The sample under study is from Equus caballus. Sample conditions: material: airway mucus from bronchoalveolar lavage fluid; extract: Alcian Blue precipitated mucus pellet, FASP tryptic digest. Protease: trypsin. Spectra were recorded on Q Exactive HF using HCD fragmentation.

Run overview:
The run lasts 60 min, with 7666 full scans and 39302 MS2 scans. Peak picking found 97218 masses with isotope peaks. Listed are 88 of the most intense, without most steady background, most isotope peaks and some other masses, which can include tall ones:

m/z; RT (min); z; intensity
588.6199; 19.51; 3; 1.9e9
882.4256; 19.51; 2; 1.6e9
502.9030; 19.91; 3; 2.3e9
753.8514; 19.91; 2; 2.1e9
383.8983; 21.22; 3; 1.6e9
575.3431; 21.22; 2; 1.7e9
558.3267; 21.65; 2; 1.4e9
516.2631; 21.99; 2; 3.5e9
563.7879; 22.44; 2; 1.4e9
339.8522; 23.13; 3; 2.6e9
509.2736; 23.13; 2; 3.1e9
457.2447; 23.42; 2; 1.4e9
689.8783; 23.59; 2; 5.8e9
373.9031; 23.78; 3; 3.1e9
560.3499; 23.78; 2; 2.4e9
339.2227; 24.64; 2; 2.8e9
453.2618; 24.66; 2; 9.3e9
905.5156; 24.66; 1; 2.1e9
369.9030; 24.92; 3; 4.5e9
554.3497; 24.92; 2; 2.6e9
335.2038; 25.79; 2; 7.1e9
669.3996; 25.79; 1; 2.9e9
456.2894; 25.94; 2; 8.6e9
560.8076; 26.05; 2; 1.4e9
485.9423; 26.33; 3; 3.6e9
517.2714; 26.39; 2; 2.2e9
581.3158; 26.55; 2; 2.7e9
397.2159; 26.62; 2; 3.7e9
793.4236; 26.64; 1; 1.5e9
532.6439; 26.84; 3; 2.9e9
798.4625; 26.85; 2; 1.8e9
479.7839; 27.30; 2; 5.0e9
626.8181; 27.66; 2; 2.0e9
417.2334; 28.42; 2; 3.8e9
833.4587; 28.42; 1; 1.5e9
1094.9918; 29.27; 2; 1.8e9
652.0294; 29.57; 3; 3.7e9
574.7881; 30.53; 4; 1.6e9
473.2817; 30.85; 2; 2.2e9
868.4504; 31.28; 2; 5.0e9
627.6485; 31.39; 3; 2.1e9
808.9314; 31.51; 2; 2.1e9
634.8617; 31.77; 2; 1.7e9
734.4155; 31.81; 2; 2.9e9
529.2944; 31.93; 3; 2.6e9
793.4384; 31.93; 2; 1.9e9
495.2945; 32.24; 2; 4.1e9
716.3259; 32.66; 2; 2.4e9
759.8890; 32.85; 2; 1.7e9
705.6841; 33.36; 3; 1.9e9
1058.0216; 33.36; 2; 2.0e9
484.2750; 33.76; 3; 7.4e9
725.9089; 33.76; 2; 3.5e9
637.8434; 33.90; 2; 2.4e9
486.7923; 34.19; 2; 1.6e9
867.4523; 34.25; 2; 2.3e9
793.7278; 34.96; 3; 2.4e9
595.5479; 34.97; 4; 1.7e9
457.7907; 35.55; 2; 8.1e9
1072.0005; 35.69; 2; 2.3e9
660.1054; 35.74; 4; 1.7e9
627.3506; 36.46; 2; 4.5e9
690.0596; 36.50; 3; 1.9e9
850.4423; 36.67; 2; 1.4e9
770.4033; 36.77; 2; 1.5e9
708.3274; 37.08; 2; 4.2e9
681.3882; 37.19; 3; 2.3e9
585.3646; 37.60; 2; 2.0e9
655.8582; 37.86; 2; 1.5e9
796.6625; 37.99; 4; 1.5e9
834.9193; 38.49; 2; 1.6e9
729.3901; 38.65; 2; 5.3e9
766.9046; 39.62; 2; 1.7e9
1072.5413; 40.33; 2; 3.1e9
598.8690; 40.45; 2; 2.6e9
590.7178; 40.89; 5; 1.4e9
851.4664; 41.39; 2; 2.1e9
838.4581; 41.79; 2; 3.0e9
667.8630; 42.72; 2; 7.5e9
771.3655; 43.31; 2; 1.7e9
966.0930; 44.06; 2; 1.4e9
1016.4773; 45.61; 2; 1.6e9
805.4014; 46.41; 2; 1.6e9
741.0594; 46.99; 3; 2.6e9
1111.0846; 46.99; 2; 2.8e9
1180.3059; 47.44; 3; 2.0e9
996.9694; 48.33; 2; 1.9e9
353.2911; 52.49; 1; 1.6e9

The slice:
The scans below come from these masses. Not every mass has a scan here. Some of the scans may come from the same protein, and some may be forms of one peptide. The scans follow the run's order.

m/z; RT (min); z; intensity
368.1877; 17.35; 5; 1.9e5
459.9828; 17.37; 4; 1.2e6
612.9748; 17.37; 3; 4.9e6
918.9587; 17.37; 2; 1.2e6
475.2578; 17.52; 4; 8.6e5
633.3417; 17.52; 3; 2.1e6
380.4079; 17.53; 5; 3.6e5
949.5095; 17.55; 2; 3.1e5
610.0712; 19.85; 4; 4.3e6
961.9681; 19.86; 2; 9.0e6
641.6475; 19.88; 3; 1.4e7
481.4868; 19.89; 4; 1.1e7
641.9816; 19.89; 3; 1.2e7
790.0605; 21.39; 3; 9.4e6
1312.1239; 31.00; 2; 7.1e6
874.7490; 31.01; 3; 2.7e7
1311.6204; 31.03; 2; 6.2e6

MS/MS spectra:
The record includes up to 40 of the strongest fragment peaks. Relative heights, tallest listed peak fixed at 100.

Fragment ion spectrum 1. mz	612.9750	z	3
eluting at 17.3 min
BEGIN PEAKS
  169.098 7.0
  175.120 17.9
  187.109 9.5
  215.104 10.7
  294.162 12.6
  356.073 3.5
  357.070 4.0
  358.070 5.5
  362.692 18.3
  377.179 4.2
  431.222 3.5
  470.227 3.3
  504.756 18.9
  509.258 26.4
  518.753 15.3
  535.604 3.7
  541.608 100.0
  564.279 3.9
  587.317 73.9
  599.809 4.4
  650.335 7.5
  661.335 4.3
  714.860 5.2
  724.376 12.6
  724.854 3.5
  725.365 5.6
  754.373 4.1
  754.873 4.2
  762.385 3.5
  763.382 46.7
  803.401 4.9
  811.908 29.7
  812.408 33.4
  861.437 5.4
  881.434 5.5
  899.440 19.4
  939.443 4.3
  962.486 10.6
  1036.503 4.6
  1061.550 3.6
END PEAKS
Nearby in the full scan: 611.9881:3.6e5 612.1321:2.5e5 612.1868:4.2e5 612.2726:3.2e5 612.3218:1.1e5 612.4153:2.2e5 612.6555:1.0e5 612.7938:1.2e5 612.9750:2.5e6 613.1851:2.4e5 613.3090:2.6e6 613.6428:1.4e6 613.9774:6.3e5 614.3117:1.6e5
Peptide matches: {"VDPPETHVTHHPISDR": 0.99}
Source protein: MHC class I antigen (Eqca-16, Q0R0D3)
Annotation:
175.120 y1
377.179 y3
587.317 y5
294.162 y5(2+)
724.376 y6
362.692 y6(2+)
861.437 y7
431.222 y7(2+)
962.486 y8
1061.550 y9
599.809 y10(2+)
650.335 y11(2+)
714.860 y12(2+)
763.382 y13(2+)
509.258 y13(3+)
811.908 y14(2+)
541.608 y14(3+)
215.104 b2
754.373 y13-18(2+)
754.873 y13-17(2+)
803.401 y14-17(2+)
187.109 a2
564.279 internal-PETHV
661.335 internal-PPETHV
812.408 y14(2+) isotope

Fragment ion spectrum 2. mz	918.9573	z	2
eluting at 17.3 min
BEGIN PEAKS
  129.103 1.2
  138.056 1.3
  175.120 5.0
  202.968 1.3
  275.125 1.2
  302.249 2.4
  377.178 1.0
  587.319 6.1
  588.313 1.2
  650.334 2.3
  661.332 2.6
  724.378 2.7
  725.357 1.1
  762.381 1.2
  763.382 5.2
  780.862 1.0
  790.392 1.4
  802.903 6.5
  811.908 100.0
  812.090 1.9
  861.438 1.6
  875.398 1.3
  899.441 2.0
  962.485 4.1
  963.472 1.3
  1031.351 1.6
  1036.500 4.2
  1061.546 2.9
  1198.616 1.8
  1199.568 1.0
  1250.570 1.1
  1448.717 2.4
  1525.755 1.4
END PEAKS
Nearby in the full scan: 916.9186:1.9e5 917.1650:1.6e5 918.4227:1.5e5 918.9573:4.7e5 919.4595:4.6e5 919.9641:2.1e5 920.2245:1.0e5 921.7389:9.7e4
The same neutral mass as scan 1, at another charge and at about the same time. Recurring here: that scan's y5, y6, y7, y8, y9, y11(2+), y13(2+) and y14(2+).
Peptide matches: {"VDPPETHVTHHPISDR": 0.99}
Source protein: MHC class I antigen (Eqca-16, Q0R0D3)
Annotation:
175.120 y1
377.178 y3
587.319 y5
724.378 y6
861.438 y7
962.485 y8
1061.546 y9
1198.616 y10
650.334 y11(2+)
1525.755 y13
763.382 y13(2+)
811.908 y14(2+)
802.903 y14-18(2+)
275.125 internal-HH
661.332 internal-PPETHV

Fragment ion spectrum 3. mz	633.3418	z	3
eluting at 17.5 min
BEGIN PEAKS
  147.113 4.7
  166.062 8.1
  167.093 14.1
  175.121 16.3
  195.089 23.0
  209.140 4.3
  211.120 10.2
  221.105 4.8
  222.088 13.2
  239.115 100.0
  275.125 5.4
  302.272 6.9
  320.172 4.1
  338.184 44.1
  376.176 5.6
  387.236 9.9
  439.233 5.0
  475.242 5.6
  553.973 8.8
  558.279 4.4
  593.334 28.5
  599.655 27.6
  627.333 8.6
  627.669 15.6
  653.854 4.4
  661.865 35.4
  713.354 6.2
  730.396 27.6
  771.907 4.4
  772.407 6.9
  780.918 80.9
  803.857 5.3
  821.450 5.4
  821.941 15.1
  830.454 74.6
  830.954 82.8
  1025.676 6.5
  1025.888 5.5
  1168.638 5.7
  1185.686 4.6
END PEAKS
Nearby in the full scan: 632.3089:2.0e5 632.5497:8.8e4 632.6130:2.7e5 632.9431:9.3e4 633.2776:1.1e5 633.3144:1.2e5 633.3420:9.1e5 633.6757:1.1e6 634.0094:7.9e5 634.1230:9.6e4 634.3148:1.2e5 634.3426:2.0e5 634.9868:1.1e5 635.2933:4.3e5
Peptide matches: {"THVTHHPISDREVTLR": 0.90}
Source protein: MHC class I antigen (Eqca-16, Q0R0D3)
Annotation:
175.121 y1
387.236 y6(2+)
593.334 y10(2+)
661.865 y11(2+)
730.396 y12(2+)
780.918 y13(2+)
830.454 y14(2+)
553.973 y14(3+)
599.655 y15(3+)
239.115 b2
338.184 b3
439.233 b4
713.354 b6
1168.638 y10-17
771.907 y13-18(2+)
772.407 y13-17(2+)
821.450 y14-18(2+)
821.941 y14-17(2+)
221.105 b2-18
320.172 b3-18
558.279 b5-18
211.120 a2
627.333 p-18(3+)
627.669 p-17(3+)
275.125 internal-HH
376.176 internal-THH
475.242 internal-HVTH
830.954 y14(2+) isotope

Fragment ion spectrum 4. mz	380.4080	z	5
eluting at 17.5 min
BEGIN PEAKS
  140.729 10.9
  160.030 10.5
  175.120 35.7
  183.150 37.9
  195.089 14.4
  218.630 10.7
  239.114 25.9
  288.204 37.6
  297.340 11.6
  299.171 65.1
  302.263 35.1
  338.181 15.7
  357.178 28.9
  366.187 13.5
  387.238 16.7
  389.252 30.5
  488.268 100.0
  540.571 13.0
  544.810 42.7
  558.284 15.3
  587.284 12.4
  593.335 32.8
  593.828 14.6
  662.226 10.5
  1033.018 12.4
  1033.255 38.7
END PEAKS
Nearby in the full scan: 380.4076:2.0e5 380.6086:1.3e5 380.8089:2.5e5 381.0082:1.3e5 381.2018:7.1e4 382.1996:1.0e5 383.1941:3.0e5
The same neutral mass as scan 3, at another charge and at about the same time. Shared peaks include scan 3's b2, b3, y1, y6(2+) and y10(2+).
Peptide matches: {"THVTHHPISDREVTLR": 0.99}
Source protein: MHC class I antigen (Eqca-16, Q0R0D3)
Annotation:
175.120 y1
288.204 y2
389.252 y3
387.238 y6(2+)
488.268 y8(2+)
544.810 y9(2+)
593.335 y10(2+)
239.114 b2
338.181 b3
357.178 b6(2+)
558.284 b5-18

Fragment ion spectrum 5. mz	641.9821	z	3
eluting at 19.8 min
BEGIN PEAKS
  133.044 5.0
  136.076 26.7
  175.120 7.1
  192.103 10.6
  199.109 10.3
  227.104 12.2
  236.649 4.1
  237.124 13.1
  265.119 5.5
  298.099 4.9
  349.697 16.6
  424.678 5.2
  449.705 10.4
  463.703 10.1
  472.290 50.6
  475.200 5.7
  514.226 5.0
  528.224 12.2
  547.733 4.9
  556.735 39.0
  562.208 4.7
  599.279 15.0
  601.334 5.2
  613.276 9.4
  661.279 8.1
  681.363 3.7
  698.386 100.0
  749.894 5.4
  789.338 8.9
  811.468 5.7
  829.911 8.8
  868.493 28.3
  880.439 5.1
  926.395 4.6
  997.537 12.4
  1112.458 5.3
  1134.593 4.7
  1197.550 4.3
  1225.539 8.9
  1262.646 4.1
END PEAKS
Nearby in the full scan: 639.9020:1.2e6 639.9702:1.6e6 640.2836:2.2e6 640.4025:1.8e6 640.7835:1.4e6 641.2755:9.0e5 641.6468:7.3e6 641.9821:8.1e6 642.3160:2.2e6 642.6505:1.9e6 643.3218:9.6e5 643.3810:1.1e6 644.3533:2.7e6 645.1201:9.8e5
Peptide matches: {"YTC[Carbamidomethyl]HVQHEGLPEPVTR picked at isotope +1": 0.99}
Source protein: MHC class I antigen (Eqca-16, Q0R0D3)
Annotation:
175.120 y1
472.290 y4
236.649 y4(2+)
601.334 y5
698.386 y6
349.697 y6(2+)
811.468 y7
868.493 y8
997.537 y9
1134.593 y10
1262.646 y11
681.363 y12(2+)
749.894 y13(2+)
829.911 y14(2+)
880.439 y15(2+)
265.119 b2
562.208 b4
661.279 b5
789.338 b6
926.395 b7
463.703 b7(2+)
528.224 b8(2+)
1112.458 b9
556.735 b9(2+)
1225.539 b10
613.276 b10(2+)
547.733 b9-18(2+)
237.124 a2
1197.550 a10
199.109 internal-PE-28
227.104 internal-PE
298.099 internal-C[Carbamidomethyl]H
133.044 immonium C(cam)
136.076 immonium Y

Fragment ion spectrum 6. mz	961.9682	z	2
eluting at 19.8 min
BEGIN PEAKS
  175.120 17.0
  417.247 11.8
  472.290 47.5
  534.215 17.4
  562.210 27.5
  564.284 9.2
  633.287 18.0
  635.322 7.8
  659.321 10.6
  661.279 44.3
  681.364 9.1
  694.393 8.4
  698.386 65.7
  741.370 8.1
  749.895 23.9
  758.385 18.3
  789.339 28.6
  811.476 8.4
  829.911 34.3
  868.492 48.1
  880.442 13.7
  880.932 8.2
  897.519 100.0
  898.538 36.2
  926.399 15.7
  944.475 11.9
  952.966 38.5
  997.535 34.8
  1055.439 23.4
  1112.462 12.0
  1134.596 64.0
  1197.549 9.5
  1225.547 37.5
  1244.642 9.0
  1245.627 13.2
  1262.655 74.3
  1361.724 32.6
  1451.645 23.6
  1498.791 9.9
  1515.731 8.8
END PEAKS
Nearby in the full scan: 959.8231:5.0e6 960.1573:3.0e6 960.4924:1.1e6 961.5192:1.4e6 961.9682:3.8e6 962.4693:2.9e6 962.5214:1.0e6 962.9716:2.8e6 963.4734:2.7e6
Peptide matches: {"YTC[Carbamidomethyl]HVQHEGLPEPVTR": 0.99}
Source protein: MHC class I antigen (Eqca-16, Q0R0D3)
Annotation:
175.120 y1
472.290 y4
698.386 y6
811.476 y7
868.492 y8
997.535 y9
1134.596 y10
1262.655 y11
1361.724 y12
681.364 y12(2+)
1498.791 y13
749.895 y13(2+)
829.911 y14(2+)
880.442 y15(2+)
562.210 b4
661.279 b5
789.339 b6
926.399 b7
1055.439 b8
1112.462 b9
1225.547 b10
1451.645 b12
1244.642 y11-18
1245.627 y11-17
534.215 a4
633.287 a5
1197.549 a10
952.966 p-18(2+)

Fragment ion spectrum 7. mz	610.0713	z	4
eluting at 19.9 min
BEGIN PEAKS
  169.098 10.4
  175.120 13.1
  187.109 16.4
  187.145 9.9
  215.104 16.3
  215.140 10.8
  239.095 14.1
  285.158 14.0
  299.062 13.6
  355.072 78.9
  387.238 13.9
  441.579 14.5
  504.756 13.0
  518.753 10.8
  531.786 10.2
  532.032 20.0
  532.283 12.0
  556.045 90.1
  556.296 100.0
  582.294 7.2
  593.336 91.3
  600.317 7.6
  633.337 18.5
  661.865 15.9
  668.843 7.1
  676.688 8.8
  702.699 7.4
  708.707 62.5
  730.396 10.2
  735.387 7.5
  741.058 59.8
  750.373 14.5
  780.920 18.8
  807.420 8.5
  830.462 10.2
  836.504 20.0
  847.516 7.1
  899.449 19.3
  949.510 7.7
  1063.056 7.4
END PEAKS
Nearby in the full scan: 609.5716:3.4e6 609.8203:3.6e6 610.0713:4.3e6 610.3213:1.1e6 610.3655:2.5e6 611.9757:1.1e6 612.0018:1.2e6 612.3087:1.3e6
Peptide matches: {"VDPPETHVTHHPISDREVTLR picked at isotope +2": 0.99}
Source protein: MHC class I antigen (Eqca-16, Q0R0D3)
Annotation:
175.120 y1
387.238 y6(2+)
593.336 y10(2+)
661.865 y11(2+)
441.579 y11(3+)
730.396 y12(2+)
780.920 y13(2+)
830.462 y14(2+)
949.510 y16(2+)
633.337 y16(3+)
708.707 y18(3+)
531.786 y18(4+)
741.058 y19(3+)
556.045 y19(4+)
215.104 b2
187.109 a2
187.145 internal-TL-28
215.140 internal-TL
532.032 y18(4+) isotope
532.283 y18(4+) 2nd isotope
556.296 y19(4+) isotope

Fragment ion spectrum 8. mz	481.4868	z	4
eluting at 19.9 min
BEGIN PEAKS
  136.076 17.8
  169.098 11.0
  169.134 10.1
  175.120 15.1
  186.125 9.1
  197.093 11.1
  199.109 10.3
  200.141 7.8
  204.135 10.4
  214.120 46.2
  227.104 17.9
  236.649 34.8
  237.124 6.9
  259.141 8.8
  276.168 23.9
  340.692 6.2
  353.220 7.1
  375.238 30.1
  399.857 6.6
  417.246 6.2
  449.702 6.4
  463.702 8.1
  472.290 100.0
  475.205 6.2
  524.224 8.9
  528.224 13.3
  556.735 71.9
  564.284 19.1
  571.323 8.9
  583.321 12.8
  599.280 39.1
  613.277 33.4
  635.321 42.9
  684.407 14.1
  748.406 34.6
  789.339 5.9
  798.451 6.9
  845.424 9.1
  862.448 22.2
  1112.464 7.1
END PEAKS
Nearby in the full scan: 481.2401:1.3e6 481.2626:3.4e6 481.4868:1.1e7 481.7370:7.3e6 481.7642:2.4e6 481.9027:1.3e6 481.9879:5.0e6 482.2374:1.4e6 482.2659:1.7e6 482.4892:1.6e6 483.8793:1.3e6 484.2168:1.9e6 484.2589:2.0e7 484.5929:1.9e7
Same neutral mass as scan 6, at another charge and at about the same time. Recurring here: scan 6's b6, b9, y1 and y4.
Peptide matches: {"YTC[Carbamidomethyl]HVQHEGLPEPVTR": 0.99}
Source protein: MHC class I antigen (Eqca-16, Q0R0D3)
Annotation:
175.120 y1
276.168 y2
375.238 y3
472.290 y4
236.649 y4(2+)
789.339 b6
463.702 b7(2+)
528.224 b8(2+)
1112.464 b9
556.735 b9(2+)
613.277 b10(2+)
259.141 y2-17
583.321 y5-18
340.692 y6-18(2+)
237.124 a2
199.109 internal-PE-28
227.104 internal-PE
136.076 immonium Y
Likely also present: VNLAM[Oxidation]NVGK, charge 2, m/z 481.26; its peaks: y2 204.135, b2 214.120, y4 417.246, y5 564.284, y6 635.321, y7 748.406, y8 862.448

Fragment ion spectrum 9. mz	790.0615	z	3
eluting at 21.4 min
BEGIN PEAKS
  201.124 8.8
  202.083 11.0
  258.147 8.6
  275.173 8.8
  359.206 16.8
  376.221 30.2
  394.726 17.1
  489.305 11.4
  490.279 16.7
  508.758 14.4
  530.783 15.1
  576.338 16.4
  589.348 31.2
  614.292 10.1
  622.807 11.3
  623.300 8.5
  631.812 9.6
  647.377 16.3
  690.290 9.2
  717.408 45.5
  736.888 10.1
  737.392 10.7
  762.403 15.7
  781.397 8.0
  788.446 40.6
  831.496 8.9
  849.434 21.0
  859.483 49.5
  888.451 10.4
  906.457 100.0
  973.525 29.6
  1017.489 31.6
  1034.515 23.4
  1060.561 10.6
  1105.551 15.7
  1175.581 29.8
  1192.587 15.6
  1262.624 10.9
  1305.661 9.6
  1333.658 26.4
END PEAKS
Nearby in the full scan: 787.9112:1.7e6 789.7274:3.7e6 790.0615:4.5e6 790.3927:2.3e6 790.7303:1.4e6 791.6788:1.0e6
Peptide matches: {"RGIYVQAANSDSAQGSDASLTQK picked at isotope +1": 0.99}
Source protein: MHC class I antigen (Eqca-16, Q0R0D3)
Annotation:
275.173 y2
376.221 y3
489.305 y4
576.338 y5
647.377 y6
762.403 y7
849.434 y8
906.457 y9
1034.515 y10
1105.551 y11
1192.587 y12
490.279 b4
589.348 b5
717.408 b6
359.206 b6(2+)
788.446 b7
394.726 b7(2+)
859.483 b8
973.525 b9
1060.561 b10
530.783 b10(2+)
1175.581 b11
1262.624 b12
631.812 b12(2+)
1333.658 b13
258.147 y2-17
888.451 y9-18
1017.489 y10-17
508.758 y10-18(2+)
622.807 b12-18(2+)
623.300 b12-17(2+)
1305.661 a13
201.124 internal-SL
202.083 internal-NS

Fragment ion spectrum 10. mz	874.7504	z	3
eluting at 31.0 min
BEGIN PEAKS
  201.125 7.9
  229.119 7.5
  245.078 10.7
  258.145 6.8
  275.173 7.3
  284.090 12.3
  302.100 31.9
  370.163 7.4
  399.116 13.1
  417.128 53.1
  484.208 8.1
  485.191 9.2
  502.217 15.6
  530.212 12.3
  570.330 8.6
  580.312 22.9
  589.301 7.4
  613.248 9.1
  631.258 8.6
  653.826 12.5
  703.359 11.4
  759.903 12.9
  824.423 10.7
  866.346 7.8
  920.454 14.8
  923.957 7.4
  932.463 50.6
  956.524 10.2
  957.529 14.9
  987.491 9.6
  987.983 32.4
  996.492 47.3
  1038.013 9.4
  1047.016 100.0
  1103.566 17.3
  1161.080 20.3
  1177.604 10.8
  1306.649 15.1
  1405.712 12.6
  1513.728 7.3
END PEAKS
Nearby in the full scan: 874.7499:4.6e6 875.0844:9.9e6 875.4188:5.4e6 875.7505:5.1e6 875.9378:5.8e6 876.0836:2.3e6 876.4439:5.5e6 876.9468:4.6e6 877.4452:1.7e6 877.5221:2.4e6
Peptide matches: {"DGEDLTQDTELVETRPAGDGTFQK": 0.99}
Source protein: MHC class I antigen (Eqca-16, Q0R0D3)
Annotation:
275.173 y2
580.312 y5
920.454 y9
1177.604 y11
589.301 y11(2+)
1306.649 y12
653.826 y12(2+)
1405.712 y13
703.359 y13(2+)
759.903 y14(2+)
824.423 y15(2+)
932.463 y17(2+)
996.492 y18(2+)
1047.016 y19(2+)
1103.566 y20(2+)
1161.080 y21(2+)
302.100 b3
417.128 b4
530.212 b5
631.258 b6
258.145 y2-17
923.957 y17-17(2+)
987.491 y18-18(2+)
987.983 y18-17(2+)
1038.013 y19-18(2+)
284.090 b3-18
399.116 b4-18
613.248 b6-18
502.217 a5
201.125 internal-DL-28
229.119 internal-DL
245.078 internal-ED

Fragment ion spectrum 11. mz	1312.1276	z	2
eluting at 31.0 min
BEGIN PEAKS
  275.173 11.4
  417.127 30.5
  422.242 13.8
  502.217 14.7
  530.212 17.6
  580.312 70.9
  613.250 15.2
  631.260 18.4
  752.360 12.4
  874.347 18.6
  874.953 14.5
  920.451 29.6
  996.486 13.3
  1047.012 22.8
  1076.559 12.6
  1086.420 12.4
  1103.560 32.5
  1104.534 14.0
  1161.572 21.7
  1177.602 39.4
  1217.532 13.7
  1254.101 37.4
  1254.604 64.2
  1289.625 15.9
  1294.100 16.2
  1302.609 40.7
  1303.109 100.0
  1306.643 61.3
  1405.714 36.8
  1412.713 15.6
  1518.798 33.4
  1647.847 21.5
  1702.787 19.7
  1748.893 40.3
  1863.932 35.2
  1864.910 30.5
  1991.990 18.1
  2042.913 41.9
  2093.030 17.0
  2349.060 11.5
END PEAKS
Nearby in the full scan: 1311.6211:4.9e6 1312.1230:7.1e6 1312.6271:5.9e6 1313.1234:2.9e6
Peptide matches: {"DGEDLTQDTELVETRPAGDGTFQK picked at isotope +1": 0.99}
Source protein: MHC class I antigen (Eqca-16, Q0R0D3)
Annotation:
275.173 y2
422.242 y3
580.312 y5
752.360 y7
920.451 y9
1076.559 y10
1177.602 y11
1306.643 y12
1405.714 y13
1518.798 y14
1647.847 y15
1748.893 y16
874.953 y16(2+)
1863.932 y17
1991.990 y18
996.486 y18(2+)
2093.030 y19
1047.012 y19(2+)
1103.560 y20(2+)
1254.101 y23(2+)
417.127 b4
530.212 b5
631.260 b6
874.347 b8
1217.532 b11
1702.787 b15
2042.913 b19
1289.625 y12-17
613.250 b6-18
1086.420 b10-18
502.217 a5
1302.609 p-18(2+)
1303.109 p-17(2+)
1254.604 y23(2+) isotope

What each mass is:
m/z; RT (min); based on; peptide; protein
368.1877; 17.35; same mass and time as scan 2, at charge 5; VDPPETHVTHHPISDR; Eqca-16
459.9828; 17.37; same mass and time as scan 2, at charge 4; VDPPETHVTHHPISDR; Eqca-16
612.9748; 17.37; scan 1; VDPPETHVTHHPISDR; Eqca-16
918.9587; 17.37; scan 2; VDPPETHVTHHPISDR; Eqca-16
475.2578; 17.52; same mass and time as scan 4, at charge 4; THVTHHPISDREVTLR; Eqca-16
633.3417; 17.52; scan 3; THVTHHPISDREVTLR; Eqca-16
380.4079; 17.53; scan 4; THVTHHPISDREVTLR; Eqca-16
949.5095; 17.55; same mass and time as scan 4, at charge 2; THVTHHPISDREVTLR; Eqca-16
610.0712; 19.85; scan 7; VDPPETHVTHHPISDREVTLR picked at isotope +2; Eqca-16
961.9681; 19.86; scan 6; YTC[Carbamidomethyl]HVQHEGLPEPVTR; Eqca-16
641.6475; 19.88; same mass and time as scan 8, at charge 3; YTC[Carbamidomethyl]HVQHEGLPEPVTR; Eqca-16
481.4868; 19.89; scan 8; YTC[Carbamidomethyl]HVQHEGLPEPVTR; Eqca-16
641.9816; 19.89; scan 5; YTC[Carbamidomethyl]HVQHEGLPEPVTR picked at isotope +1; Eqca-16
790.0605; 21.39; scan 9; RGIYVQAANSDSAQGSDASLTQK picked at isotope +1; Eqca-16
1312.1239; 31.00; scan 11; DGEDLTQDTELVETRPAGDGTFQK picked at isotope +1; Eqca-16
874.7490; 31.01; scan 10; DGEDLTQDTELVETRPAGDGTFQK; Eqca-16
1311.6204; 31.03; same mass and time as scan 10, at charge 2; DGEDLTQDTELVETRPAGDGTFQK; Eqca-16

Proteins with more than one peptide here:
- Scans 1, 2, 3, 4, 5, 6, 7, 8, 9, 10 and 11: 6 peptides of MHC class I antigen (Eqca-16, Q0R0D3). These scans cover residues 206-226, 244-267, 281-296 and 337-359 of its 360 residues.